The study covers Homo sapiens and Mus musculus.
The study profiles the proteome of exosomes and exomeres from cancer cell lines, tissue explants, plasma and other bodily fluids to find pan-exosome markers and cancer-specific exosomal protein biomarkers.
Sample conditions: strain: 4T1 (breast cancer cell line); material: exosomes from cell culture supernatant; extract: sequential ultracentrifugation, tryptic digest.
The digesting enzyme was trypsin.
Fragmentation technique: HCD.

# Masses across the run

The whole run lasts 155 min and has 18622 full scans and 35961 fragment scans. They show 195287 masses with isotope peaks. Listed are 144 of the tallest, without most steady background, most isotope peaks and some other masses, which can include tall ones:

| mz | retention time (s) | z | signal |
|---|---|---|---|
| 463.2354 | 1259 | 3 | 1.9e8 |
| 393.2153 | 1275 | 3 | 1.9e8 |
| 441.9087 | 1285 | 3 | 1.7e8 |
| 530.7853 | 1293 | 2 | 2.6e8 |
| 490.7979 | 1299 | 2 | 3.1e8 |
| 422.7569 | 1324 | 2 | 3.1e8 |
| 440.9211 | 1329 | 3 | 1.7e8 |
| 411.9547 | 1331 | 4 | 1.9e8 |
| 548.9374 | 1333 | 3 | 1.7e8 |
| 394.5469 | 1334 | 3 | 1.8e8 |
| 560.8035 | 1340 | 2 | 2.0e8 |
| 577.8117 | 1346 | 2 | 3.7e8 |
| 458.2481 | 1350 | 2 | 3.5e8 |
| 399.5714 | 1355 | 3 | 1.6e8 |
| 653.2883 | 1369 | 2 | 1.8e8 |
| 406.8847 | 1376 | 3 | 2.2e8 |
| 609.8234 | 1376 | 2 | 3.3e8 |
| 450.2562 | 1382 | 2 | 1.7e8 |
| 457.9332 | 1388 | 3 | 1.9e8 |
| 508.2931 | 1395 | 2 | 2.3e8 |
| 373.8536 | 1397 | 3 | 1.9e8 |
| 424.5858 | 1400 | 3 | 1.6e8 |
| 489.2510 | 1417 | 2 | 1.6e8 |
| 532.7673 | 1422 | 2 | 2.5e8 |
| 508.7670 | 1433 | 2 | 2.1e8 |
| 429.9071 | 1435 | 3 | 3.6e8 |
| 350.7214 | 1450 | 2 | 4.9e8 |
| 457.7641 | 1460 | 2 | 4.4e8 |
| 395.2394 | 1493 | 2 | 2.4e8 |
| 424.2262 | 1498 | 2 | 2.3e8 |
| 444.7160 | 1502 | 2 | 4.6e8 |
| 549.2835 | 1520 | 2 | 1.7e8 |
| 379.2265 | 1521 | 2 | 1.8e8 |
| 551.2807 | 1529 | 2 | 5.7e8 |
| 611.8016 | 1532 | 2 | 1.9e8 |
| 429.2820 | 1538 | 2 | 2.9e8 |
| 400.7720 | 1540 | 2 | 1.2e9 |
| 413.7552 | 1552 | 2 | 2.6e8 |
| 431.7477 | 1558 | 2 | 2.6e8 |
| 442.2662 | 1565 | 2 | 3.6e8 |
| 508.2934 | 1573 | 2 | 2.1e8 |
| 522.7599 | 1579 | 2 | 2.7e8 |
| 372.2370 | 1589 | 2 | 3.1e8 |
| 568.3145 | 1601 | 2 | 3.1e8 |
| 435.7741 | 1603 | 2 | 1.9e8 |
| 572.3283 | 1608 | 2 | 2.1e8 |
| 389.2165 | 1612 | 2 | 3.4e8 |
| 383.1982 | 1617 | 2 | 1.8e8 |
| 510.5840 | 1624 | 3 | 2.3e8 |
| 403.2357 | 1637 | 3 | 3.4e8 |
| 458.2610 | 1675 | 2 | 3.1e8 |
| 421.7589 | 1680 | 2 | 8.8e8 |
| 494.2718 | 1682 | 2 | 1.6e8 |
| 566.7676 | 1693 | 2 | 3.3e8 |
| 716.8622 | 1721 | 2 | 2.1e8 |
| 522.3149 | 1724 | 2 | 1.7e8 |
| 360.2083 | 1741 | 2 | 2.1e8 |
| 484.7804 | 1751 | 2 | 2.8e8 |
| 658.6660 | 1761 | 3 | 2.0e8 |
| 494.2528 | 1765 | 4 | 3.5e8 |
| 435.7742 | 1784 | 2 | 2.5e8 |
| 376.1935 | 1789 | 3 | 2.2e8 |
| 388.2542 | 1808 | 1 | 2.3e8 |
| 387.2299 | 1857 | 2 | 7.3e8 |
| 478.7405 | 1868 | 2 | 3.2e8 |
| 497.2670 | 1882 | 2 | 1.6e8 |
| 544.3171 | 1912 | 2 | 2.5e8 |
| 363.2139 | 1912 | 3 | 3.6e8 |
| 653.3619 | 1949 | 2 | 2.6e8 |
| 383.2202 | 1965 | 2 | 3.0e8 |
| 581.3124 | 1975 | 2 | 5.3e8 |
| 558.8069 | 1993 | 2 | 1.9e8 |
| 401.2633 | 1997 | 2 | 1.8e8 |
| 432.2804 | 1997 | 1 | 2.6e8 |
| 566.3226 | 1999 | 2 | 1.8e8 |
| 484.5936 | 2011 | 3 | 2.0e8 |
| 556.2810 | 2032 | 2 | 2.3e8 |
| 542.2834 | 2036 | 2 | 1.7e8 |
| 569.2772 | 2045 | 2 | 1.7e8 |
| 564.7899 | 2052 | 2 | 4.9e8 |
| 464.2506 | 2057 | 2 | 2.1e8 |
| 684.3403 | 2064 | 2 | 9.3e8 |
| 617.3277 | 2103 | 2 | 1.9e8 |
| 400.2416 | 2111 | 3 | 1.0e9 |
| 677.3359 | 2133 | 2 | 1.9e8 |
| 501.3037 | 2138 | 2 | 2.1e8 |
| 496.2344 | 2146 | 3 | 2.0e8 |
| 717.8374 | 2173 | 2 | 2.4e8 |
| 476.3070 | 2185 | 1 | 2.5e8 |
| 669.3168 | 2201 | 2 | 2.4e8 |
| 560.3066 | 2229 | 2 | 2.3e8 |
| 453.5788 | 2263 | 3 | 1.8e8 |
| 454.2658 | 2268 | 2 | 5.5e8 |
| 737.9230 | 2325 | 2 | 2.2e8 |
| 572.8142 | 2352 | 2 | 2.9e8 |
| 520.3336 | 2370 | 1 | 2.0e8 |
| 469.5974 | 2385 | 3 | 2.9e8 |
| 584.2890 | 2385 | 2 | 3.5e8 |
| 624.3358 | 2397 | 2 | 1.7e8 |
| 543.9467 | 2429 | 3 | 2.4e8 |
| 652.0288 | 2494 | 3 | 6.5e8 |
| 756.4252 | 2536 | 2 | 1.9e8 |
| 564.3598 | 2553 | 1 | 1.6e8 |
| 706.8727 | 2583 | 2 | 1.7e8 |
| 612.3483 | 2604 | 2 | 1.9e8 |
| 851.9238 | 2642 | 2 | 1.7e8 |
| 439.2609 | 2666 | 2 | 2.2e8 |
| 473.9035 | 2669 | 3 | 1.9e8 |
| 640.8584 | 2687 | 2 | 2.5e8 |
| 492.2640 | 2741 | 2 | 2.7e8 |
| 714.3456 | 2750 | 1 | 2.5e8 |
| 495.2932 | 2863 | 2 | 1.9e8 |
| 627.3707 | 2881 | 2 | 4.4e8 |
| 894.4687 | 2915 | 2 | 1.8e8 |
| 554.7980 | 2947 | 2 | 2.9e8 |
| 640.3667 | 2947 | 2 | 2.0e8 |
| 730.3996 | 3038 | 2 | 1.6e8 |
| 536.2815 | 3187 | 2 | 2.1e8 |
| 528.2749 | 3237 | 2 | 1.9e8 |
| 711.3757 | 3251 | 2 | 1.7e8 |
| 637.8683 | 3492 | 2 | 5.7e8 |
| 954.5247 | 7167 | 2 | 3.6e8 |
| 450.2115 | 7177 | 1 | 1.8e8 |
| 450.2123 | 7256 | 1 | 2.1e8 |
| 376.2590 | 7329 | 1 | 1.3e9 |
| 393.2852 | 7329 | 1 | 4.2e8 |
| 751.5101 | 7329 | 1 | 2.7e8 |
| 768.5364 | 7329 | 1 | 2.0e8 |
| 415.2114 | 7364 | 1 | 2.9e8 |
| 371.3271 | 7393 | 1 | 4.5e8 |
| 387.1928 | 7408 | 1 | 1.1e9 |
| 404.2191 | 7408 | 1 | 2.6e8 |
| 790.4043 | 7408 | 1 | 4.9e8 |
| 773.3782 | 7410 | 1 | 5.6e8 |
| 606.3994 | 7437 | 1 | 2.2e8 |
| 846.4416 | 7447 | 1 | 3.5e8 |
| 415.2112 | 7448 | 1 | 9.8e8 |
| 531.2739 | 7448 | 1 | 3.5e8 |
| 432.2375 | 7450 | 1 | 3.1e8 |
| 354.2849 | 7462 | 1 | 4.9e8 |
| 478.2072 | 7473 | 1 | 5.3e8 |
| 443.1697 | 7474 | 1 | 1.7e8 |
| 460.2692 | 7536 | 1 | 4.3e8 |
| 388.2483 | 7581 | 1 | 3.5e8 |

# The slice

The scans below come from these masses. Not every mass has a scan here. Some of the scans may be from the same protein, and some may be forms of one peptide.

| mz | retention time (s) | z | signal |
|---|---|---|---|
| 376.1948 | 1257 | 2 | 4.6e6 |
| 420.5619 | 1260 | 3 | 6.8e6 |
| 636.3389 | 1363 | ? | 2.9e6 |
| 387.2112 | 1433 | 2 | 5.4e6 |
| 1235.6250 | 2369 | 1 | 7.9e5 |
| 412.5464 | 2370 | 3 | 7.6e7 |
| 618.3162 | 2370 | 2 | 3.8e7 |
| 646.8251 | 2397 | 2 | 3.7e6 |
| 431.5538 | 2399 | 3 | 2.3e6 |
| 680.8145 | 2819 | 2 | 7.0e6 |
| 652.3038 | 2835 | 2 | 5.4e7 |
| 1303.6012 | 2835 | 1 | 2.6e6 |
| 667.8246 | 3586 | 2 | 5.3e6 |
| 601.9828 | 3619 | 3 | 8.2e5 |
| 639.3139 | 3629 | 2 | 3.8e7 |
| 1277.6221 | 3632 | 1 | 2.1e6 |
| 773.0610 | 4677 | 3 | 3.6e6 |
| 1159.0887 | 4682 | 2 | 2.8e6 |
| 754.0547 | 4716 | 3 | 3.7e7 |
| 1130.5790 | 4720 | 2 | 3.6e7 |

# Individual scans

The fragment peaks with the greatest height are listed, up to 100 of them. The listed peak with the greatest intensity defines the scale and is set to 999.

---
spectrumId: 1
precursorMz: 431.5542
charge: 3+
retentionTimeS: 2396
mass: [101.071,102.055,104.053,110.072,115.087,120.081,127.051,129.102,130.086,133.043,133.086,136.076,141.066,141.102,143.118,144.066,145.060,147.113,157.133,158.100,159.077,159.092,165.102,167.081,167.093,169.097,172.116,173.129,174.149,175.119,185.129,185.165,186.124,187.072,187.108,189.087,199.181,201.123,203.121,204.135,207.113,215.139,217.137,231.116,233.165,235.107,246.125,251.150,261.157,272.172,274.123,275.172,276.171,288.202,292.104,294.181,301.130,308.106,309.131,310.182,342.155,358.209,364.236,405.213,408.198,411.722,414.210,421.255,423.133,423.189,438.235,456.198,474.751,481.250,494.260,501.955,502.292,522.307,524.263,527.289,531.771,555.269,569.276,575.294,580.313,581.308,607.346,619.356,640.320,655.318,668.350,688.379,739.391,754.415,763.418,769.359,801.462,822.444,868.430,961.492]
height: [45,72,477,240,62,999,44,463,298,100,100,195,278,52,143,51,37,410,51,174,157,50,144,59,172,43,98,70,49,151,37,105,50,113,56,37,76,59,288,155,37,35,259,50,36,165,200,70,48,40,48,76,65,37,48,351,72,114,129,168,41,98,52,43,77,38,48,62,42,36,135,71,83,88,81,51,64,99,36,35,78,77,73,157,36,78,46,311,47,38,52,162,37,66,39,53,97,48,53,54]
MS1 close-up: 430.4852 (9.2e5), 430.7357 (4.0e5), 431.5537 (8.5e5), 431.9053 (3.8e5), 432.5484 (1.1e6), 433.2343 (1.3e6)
Best candidate: MVNH[+57.0215]FIAEFK, fairly confident
Fragment assignments: immonium E 102.055; immonium M 104.053; immonium H 110.072; immonium F 120.081; y1-H2O 129.102; y1-NH3 130.086; y1 147.113; a2 203.121; b2 231.116; y2-H2O 276.171; y2 294.181; y3-H2O 405.213; VNH[+57.0215] internal 408.198; NH[+57.0215]F internal 456.198; y7++ 474.751; y4 494.260; y8++ 531.771; VNH[+57.0215]F internal 555.269; y9++ 581.308; y5 607.346; y6 754.415

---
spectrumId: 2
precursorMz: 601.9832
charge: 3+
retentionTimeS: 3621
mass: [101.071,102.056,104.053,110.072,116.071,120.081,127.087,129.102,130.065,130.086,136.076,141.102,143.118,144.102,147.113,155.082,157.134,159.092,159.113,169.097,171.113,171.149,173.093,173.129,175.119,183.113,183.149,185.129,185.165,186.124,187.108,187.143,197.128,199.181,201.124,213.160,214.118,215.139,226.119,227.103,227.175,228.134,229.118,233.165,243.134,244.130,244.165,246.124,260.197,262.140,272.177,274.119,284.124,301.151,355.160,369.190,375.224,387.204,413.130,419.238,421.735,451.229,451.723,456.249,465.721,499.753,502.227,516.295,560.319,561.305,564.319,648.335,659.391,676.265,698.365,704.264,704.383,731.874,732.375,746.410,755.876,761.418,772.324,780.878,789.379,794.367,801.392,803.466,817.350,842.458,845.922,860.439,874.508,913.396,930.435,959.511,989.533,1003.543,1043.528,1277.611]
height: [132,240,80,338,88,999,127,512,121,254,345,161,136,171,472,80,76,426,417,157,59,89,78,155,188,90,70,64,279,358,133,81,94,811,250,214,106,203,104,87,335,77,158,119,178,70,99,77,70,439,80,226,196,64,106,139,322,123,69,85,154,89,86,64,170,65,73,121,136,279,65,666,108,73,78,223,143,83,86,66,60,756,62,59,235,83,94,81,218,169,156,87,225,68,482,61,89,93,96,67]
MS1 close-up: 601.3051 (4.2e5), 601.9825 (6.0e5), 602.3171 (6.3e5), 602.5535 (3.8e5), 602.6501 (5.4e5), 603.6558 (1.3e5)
Best candidate: ILDK[+57.0215]C[+57.0215]NEIISWLDK, leaning; else ILD[+57.0215]KC[+57.0215]NEIISWLDK, doubtful
Positional isomers that this scan does not fully resolve.
Fragment assignments, taking the likeliest candidate: immonium E 102.056; y1-H2O 129.102; y1-NH3 130.086; y1 147.113; immonium W 159.092; a2 199.181; b2 227.175; y2-H2O 244.130; y2 262.140; ISW-H2O internal 369.190; y3 375.224; ISW internal 387.204; b7++ 465.721; SWLD internal 502.227; y4 561.305; y5 648.335; y11++ 731.874; y11++ isotope 732.375; y6 761.418; y12-NH3++ 780.878; y12++ 789.379; b6 801.392; y13++ 845.922; y7 874.508; b7 930.435; y8 1003.543; b8 1043.528; y10 1277.611

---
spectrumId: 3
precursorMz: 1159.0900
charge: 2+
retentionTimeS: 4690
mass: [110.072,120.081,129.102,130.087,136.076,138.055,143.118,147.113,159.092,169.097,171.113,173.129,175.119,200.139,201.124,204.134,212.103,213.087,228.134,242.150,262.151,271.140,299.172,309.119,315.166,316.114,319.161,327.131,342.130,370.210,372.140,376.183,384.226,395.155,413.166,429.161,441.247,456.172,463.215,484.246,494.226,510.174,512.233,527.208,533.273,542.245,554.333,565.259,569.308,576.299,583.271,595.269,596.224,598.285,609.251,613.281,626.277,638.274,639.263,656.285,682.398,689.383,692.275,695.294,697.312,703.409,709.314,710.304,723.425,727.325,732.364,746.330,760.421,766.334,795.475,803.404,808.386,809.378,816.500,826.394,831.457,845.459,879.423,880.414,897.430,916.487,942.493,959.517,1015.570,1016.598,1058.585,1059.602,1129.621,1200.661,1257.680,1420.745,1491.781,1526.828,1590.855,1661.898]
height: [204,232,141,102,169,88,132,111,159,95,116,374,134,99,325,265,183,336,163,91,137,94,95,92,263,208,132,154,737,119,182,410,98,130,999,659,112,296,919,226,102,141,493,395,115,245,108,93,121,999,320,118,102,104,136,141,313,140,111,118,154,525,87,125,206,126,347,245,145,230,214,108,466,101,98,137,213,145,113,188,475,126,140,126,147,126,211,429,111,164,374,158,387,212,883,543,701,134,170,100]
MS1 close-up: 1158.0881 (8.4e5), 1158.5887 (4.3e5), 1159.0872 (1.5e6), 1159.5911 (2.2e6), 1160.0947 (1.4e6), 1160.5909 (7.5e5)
Best candidate: SINPDEAVAYGAAVQAAILSGD[+57.0215]K, leaning
Fragment assignments: y1-H2O 129.102; y1-NH3 130.087; immonium Y 136.076; AV-CO internal 143.118; y1 147.113; AV internal 171.113; a2 173.129; IN-CO internal 200.139; b2 201.124; NP internal 212.103; PD internal 213.087; IN internal 228.134; AVA internal 242.150; QAA internal 271.140; AVQ internal 299.172; b3 315.166; DEA internal 316.114; y2 319.161; NPD internal 327.131; PDE internal 342.130; AAVQ internal 370.210; y3 376.183; QAAI internal 384.226; PDEA internal 413.166; NPDE internal 456.172; y4 463.215; PDEAV internal 512.233; y5 576.299; PDEAVA internal 583.271; b6-H2O 638.274; b6-NH3 639.263; b6 656.285; y6 689.383; b7-H2O 709.314; b7-NH3 710.304; b7 727.325; y7 760.421; b8-H2O 808.386; b8 826.394; y8 831.457; b9-H2O 879.423; b9 897.430; y9-NH3 942.493; y9 959.517; y10 1058.585; y11 1129.621; y12 1200.661; y13 1257.680; y14 1420.745; y15 1491.781; y16 1590.855; y17 1661.898

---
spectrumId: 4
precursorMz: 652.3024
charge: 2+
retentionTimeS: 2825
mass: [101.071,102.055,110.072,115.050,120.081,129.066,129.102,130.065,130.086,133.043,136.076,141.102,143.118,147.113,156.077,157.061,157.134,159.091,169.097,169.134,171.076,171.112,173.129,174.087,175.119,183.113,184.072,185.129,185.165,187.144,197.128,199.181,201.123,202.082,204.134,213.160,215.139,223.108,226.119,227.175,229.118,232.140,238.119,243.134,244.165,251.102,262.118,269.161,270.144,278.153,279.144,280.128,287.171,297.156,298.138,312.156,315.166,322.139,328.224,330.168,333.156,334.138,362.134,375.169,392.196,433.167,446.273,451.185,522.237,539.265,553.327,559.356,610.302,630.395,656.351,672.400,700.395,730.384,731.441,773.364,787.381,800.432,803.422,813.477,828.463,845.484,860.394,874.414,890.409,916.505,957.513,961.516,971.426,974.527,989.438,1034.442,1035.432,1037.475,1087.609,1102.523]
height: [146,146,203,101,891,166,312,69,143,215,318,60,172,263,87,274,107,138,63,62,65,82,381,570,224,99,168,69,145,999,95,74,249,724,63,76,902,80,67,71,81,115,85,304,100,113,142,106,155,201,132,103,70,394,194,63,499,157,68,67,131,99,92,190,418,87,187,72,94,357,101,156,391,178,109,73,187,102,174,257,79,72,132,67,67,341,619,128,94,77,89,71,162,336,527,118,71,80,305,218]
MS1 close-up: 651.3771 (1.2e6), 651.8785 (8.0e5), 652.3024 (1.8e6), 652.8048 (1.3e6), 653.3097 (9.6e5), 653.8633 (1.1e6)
Best candidate: NSLESYAFNMK, confident
Fragment assignments: immonium E 102.055; immonium F 120.081; y1-H2O 129.102; y1-NH3 130.086; immonium Y 136.076; y1 147.113; a2 174.087; b2-H2O 184.072; b2 202.082; y2 278.153; a3 287.171; b3-H2O 297.156; b3-NH3 298.138; SLE-H2O internal 312.156; b3 315.166; SYA internal 322.139; SLE internal 330.168; AFN internal 333.156; y3-NH3 375.169; y3 392.196; ESYA internal 451.185; y4-NH3 522.237; y4 539.265; y5 610.302; y6 773.364; y7 860.394; y8-H2O 971.426; y8 989.438; y9 1102.523
Likely co-fragmented peptide: TLLENTAITIGR (2+), giving y1 175.119; b2 215.139; y2 232.140; b3 328.224; y4 446.273; y5 559.356; y6 630.395; y7 731.441; y8 845.484; y9 974.527; y10 1087.609

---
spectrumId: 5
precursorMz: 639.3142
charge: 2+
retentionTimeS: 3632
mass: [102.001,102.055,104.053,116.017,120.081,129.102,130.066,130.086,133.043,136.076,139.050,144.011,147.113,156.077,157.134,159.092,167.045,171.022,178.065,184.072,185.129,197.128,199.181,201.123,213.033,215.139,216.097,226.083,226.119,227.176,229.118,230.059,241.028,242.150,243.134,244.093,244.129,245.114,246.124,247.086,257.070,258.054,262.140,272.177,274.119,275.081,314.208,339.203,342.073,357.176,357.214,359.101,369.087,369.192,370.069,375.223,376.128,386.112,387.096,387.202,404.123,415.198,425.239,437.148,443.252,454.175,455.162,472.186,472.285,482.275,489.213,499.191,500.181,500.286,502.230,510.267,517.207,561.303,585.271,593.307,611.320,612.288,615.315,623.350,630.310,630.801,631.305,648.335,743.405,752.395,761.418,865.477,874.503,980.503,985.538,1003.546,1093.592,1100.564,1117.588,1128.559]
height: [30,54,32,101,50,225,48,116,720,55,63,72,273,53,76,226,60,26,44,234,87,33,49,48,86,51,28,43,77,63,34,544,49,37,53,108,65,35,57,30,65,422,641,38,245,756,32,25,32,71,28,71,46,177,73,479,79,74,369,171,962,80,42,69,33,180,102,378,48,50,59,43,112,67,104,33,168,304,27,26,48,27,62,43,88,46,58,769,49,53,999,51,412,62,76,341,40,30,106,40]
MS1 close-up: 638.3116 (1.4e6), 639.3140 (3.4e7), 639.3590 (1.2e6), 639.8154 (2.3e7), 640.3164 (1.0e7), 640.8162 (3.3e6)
Best candidate: C[+57.0215]NEIISWLDK, confident
Fragment assignments: immonium E 102.055; y1-H2O 129.102; y1-NH3 130.086; a1 133.043; y1 147.113; immonium W 159.092; II-CO internal 199.181; IS internal 201.123; EI-CO internal 215.139; NE-CO internal 216.097; NE-H2O internal 226.083; II internal 227.176; LD internal 229.118; EI internal 243.134; NE internal 244.093; y2-H2O 244.129; y2-NH3 245.114; SW-CO internal 246.124; a2 247.086; b2-H2O 257.070; b2-NH3 258.054; y2 262.140; SW internal 274.119; b2 275.081; IIS internal 314.208; NEI internal 357.176; y3-H2O 357.214; ISW-H2O internal 369.192; y3 375.223; a3 376.128; b3-H2O 386.112; b3-NH3 387.096; ISW internal 387.202; b3 404.123; WLD internal 415.198; EIIS internal 443.252; a4 489.213; b4-NH3 500.181; IISW internal 500.286; SWLD internal 502.230; b4 517.207; y4 561.303; p-H2O++ 630.310; p-NH3++ 630.801; y5-NH3 631.305; y5 648.335; y6-H2O 743.405; y6 761.418; y7 874.503; y8-H2O 985.538; y8 1003.546; y9-NH3 1100.564; y9 1117.588
Likely co-fragmented peptide: LALDIEIATYR (2+), giving b2 185.129; y4 510.267; y5 623.350; y6 752.395; y7 865.477; y8 980.503; y9 1093.592

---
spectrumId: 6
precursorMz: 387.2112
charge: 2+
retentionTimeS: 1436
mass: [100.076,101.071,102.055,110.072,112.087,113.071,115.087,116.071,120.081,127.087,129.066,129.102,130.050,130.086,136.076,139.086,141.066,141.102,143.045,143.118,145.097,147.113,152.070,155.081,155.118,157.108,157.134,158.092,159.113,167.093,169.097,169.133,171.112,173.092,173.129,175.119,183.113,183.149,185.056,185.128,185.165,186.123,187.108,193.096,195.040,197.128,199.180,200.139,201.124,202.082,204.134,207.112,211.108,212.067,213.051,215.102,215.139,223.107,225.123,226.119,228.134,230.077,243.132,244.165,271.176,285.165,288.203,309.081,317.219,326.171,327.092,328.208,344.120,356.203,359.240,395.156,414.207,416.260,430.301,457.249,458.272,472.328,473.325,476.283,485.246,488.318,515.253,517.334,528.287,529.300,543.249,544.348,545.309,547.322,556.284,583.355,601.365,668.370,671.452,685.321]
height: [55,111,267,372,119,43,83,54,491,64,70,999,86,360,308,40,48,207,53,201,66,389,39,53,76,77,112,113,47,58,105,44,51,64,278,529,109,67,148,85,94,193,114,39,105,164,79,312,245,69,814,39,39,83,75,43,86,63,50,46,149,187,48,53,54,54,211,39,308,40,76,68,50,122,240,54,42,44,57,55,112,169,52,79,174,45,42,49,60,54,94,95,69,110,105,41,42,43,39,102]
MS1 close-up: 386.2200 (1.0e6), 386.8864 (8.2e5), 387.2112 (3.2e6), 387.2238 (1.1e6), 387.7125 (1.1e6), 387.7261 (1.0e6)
Best candidate: DNNLLGK, leaning
Fragment assignments: y1-H2O 129.102; y1-NH3 130.086; y1 147.113; y2-H2O 186.123; y2-NH3 187.108; a2 202.082; y2 204.134; b2-H2O 212.067; b2-NH3 213.051; b2 230.077; y3 317.219; b3-NH3 327.092; b3 344.120; y4 430.301; y5 544.348

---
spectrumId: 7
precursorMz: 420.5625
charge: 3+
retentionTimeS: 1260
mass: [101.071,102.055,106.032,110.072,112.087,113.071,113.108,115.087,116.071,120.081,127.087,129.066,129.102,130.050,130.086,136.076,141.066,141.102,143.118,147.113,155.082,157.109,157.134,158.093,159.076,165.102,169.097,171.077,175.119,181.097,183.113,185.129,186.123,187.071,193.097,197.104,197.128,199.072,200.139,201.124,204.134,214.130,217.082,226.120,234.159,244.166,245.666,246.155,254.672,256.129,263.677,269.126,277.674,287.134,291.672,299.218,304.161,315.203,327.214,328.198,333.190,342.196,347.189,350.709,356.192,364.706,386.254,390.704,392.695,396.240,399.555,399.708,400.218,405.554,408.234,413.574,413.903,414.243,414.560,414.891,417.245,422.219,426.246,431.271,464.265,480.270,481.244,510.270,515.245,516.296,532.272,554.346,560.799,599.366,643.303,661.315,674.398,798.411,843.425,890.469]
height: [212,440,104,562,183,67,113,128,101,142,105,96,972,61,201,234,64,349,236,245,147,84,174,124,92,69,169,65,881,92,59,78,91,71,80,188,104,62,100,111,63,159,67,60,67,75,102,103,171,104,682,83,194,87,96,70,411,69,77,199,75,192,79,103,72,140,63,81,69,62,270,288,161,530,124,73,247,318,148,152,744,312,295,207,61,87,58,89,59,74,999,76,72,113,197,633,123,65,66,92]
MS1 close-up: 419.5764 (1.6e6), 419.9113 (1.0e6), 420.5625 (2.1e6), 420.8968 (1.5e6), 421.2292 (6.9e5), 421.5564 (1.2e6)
Best candidate: GRLSK[+57.0215]EDIER, fairly confident
Fragment assignments: immonium E 102.055; immonium R-NH3 112.087; y1-H2O 157.109; y1-NH3 158.093; y1 175.119; b2-NH3 197.104; b2 214.130; y2-NH3 287.134; b5-NH3++ 291.672; a3 299.218; y2 304.161; b3 327.214; b6-NH3++ 356.192; b6++ 364.706; b4-H2O 396.240; y3-NH3 400.218; b4 414.243; p-H2O+++ 414.560; p-H2O+++ isotope 414.891; y3 417.245; b7++ 422.219; y4-NH3 515.245; y4 532.272; b5 599.366; y5-H2O 643.303; y5 661.315; b7 843.425

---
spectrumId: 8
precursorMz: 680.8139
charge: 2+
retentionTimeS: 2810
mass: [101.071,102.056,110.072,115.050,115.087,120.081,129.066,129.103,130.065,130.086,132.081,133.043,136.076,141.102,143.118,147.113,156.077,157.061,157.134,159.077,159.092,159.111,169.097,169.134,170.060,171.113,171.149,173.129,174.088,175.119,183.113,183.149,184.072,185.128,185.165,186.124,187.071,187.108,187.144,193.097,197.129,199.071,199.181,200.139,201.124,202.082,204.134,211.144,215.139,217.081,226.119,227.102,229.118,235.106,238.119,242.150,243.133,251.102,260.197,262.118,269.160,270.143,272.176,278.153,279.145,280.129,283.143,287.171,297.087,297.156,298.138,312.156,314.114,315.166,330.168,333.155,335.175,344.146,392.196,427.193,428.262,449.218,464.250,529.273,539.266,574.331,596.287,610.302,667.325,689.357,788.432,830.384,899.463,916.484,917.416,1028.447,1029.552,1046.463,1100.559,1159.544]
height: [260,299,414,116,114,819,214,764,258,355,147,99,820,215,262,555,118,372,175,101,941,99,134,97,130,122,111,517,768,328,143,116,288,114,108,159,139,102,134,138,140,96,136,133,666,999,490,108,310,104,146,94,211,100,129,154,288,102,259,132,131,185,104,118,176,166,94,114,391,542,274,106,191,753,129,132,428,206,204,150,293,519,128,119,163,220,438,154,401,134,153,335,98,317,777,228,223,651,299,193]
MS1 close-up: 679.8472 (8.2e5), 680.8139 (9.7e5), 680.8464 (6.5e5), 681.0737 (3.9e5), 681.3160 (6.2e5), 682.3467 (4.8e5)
Best candidate: NSLESYAFNMK[+57.0215], doubtful; else NSLESYAFNM[+57.0215]K, doubtful
Positional isomers that this scan does not fully resolve.
Fragment assignments, taking the likeliest candidate: immonium E 102.056; immonium F 120.081; immonium Y 136.076; a2 174.088; b2-H2O 184.072; y1-H2O 186.124; y1-NH3 187.108; b2 202.082; y1 204.134; a3 287.171; b3-H2O 297.156; b3-NH3 298.138; SLE-H2O internal 312.156; b3 315.166; SLE internal 330.168; AFN internal 333.155; y2 335.175; y3 449.218; y4 596.287; y5 667.325; y6 830.384; y7 917.416; y8-H2O 1028.447; y8 1046.463; y9 1159.544

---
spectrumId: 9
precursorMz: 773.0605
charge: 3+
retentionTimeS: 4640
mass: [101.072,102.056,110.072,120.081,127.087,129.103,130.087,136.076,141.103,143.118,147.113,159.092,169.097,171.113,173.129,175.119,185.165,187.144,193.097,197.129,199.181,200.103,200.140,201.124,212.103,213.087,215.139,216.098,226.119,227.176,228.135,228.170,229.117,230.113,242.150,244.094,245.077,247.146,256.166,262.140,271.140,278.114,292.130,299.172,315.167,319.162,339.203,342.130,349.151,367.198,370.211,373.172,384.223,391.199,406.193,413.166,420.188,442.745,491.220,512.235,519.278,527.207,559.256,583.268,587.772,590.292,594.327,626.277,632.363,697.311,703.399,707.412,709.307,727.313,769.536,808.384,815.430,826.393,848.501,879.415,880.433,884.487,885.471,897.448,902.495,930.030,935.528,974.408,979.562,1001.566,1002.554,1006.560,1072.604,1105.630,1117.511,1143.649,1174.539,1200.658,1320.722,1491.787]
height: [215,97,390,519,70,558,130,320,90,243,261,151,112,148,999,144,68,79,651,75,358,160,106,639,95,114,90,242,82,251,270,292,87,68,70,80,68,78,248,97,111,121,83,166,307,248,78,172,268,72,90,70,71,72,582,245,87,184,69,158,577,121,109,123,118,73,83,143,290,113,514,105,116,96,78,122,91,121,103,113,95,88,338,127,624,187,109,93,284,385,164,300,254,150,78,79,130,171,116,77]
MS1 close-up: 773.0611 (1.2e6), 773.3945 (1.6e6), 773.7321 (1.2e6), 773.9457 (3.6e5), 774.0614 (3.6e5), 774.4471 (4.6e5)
Best candidate: no reliable match

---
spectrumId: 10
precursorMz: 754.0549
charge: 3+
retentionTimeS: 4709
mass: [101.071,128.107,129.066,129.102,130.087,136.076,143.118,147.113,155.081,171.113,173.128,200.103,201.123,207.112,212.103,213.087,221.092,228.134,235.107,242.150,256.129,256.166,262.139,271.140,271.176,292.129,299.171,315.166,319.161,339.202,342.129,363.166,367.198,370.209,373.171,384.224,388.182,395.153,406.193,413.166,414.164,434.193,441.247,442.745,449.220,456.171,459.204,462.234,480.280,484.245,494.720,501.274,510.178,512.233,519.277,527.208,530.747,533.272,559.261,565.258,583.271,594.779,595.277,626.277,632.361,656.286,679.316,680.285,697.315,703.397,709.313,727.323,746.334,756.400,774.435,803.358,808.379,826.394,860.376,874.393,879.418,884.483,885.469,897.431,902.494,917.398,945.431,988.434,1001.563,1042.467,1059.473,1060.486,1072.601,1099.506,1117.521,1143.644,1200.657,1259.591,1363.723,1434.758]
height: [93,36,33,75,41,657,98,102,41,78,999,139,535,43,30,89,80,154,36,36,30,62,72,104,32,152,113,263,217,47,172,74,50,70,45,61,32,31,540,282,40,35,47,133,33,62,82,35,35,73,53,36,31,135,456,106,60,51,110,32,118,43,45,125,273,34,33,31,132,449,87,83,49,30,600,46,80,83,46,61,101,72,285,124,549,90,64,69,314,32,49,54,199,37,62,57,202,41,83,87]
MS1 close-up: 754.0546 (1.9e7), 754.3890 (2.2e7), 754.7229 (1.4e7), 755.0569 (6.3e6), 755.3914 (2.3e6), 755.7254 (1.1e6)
Best candidate: SINPDEAVAYGAAVQAAILSGDK, confident
Fragment assignments: immonium Q 101.071; GA internal 129.066; y1-H2O 129.102; y1-NH3 130.087; immonium Y 136.076; AV-CO internal 143.118; y1 147.113; AV internal 171.113; a2 173.128; QA internal 200.103; b2 201.123; AY-CO internal 207.112; NP internal 212.103; PD internal 213.087; YG internal 221.092; IN internal 228.134; AY internal 235.107; AVA internal 242.150; AAI internal 256.166; y2 262.139; QAA internal 271.140; AYG internal 292.129; AVQ internal 299.171; b3 315.166; y3 319.161; PDE internal 342.129; AYGA internal 363.166; AAVQ internal 370.209; LSGD internal 373.171; QAAI internal 384.224; y4-H2O 388.182; y4 406.193; PDEA internal 413.166; y9-H2O++ 442.745; NPDE internal 456.171; PDEAV internal 512.233; y5 519.277; PDEAVA internal 583.271; y6 632.361; b6 656.286; y7 703.397; b7-H2O 709.313; b7 727.323; y8 774.435; b8-H2O 808.379; b8 826.394; b9-H2O 879.418; y9-H2O 884.483; y9-NH3 885.469; b9 897.431; y9 902.494; y10 1001.563; b10 1060.486; y11 1072.601; b11-H2O 1099.506; b11 1117.521; y12 1143.644; y13 1200.657; b13 1259.591; y14 1363.723; y15 1434.758

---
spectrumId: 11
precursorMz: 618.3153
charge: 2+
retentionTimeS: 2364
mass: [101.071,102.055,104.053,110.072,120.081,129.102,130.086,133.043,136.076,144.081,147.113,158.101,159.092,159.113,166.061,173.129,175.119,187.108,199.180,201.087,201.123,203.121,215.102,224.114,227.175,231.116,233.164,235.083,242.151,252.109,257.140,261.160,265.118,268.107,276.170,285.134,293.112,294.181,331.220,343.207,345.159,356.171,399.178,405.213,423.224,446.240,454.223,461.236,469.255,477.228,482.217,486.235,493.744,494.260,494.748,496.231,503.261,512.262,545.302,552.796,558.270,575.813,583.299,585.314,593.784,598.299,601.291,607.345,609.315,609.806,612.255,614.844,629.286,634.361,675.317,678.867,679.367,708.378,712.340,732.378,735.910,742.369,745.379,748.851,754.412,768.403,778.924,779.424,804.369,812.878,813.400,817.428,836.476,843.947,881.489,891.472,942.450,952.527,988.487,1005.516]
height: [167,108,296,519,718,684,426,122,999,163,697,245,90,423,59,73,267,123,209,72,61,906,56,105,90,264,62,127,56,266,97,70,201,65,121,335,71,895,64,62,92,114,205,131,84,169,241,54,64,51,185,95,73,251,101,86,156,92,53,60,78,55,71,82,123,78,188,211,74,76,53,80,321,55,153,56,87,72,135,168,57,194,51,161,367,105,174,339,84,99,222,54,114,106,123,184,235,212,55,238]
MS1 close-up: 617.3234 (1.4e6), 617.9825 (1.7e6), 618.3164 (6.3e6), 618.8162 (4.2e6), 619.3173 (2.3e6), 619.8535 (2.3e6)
Compared with scan 1, the neutral mass is about 57.02 Da lighter. Recurring here: that scan's b2, y1, y2, y4, y5 and y6. Shifted by that mass, divided by the ion's charge: that scan's y7++ to 446.240, y8++ to 503.261, y9++ to 552.796.
Best candidate: MVNHFIAEFK, confident
Fragment assignments: immonium E 102.055; immonium M 104.053; immonium H 110.072; immonium F 120.081; y1-H2O 129.102; y1-NH3 130.086; y1 147.113; AE internal 201.087; a2 203.121; NH-CO internal 224.114; b2 231.116; FI-CO internal 233.164; NH internal 252.109; HF-CO internal 257.140; FI internal 261.160; y2-H2O 276.170; HF internal 285.134; y2 294.181; b3 345.159; NHF internal 399.178; y3-H2O 405.213; y3 423.224; y7++ 446.240; a4 454.223; FIAE internal 461.236; HFIA internal 469.255; b4 482.217; y4 494.260; y8-NH3++ 494.748; y8++ 503.261; NHFI internal 512.262; y9++ 552.796; a5 601.291; y5 607.345; p-H2O++ 609.315; p-NH3++ 609.806; b5-NH3 612.255; b5 629.286; b6 742.369; y6 754.412; b7 813.400; y7 891.472; b8 942.450; y8-NH3 988.487; y8 1005.516

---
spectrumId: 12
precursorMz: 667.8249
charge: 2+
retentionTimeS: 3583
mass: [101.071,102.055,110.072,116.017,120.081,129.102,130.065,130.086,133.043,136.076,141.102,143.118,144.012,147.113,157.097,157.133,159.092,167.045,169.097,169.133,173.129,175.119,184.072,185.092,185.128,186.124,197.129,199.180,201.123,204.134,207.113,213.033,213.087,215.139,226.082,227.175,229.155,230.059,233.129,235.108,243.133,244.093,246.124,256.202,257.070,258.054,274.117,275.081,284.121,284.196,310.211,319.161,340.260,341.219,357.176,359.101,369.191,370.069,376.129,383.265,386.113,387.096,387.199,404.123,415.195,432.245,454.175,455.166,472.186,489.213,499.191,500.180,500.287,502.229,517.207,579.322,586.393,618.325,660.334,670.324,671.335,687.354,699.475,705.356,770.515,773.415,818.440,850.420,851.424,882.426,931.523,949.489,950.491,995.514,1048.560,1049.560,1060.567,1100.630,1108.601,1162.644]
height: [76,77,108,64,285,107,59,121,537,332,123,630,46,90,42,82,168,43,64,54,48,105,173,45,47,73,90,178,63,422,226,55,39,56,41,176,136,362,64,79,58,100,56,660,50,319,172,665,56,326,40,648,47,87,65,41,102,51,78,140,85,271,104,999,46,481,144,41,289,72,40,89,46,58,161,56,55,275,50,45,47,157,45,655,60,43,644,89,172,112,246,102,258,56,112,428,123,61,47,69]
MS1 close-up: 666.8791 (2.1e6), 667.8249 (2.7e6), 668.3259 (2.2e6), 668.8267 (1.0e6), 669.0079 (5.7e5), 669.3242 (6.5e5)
Relative to scan 5, this peptide measures about 57.02 Da heavier. The peaks in common include that scan's b2, b3, b4 and y1. Moved by the same mass: that scan's y2 to 319.161, y3 to 432.245, y4 to 618.325, y5 to 705.356, y6 to 818.440.
Best candidate: C[+57.0215]NEIISWLD[+57.0215]K, leaning; else C[+57.0215]NEIISWLDK[+57.0215], doubtful
Positional isomers that this scan does not fully resolve.
Fragment assignments, taking the likeliest candidate: immonium E 102.055; y1-H2O 129.102; y1-NH3 130.086; a1 133.043; y1 147.113; immonium W 159.092; IS-CO internal 173.129; II-CO internal 199.180; IS internal 201.123; EI-CO internal 215.139; NE-H2O internal 226.082; II internal 227.175; EI internal 243.133; NE internal 244.093; SW-CO internal 246.124; b2-H2O 257.070; b2-NH3 258.054; SW internal 274.117; b2 275.081; y2 319.161; NEI internal 357.176; a3 376.129; b3-H2O 386.113; b3-NH3 387.096; b3 404.123; y3 432.245; a4 489.213; b4-H2O 499.191; b4-NH3 500.180; IISW internal 500.287; b4 517.207; y4 618.325; y5 705.356; y6 818.440; y7 931.523; y8 1060.567

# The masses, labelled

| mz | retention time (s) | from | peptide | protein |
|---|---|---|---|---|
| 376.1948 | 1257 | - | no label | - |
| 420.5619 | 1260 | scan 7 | GRLSK[+57.0215]EDIER | Hspa8 |
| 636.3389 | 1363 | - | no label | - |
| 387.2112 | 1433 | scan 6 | DNNLLGK (uncertain) | Hspa8 (or a close relative), if the peptide is right |
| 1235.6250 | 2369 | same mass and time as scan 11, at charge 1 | MVNHFIAEFK | Hspa8 |
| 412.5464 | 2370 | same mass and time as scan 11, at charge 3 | MVNHFIAEFK | Hspa8 |
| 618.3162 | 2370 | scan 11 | MVNHFIAEFK | Hspa8 |
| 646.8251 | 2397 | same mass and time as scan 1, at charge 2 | MVNH[+57.0215]FIAEFK | Hspa8 |
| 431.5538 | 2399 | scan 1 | MVNH[+57.0215]FIAEFK | Hspa8 |
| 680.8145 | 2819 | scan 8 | NSLESYAFNMK[+57.0215] (only a guess) | Hspa8, if the peptide is right |
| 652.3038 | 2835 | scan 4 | NSLESYAFNMK | Hspa8 |
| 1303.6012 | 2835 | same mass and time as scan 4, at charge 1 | NSLESYAFNMK | Hspa8 |
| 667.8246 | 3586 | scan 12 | C[+57.0215]NEIISWLD[+57.0215]K (uncertain) | Hspa8, if the peptide is right |
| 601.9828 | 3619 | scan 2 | ILDK[+57.0215]C[+57.0215]NEIISWLDK (site uncertain) | Hspa8 |
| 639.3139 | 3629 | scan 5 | C[+57.0215]NEIISWLDK | Hspa8 |
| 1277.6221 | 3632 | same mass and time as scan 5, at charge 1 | C[+57.0215]NEIISWLDK | Hspa8 |
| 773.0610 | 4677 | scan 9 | no label | - |
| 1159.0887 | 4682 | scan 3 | SINPDEAVAYGAAVQAAILSGD[+57.0215]K (uncertain) | Hspa8, if the peptide is right |
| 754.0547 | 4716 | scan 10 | SINPDEAVAYGAAVQAAILSGDK | Hspa8 |
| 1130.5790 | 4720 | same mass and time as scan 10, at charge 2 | SINPDEAVAYGAAVQAAILSGDK | Hspa8 |

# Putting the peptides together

- Scans 1, 2, 4, 5, 7, 10 and 11: 6 peptides of Heat shock cognate 71 kDa protein (Hspa8, P63017). These scans cover residues 237-246, 362-384, 508-517, 540-550 and 570-583 of its 646 residues. Scans 3, 6, 8 and 12 may belong here too.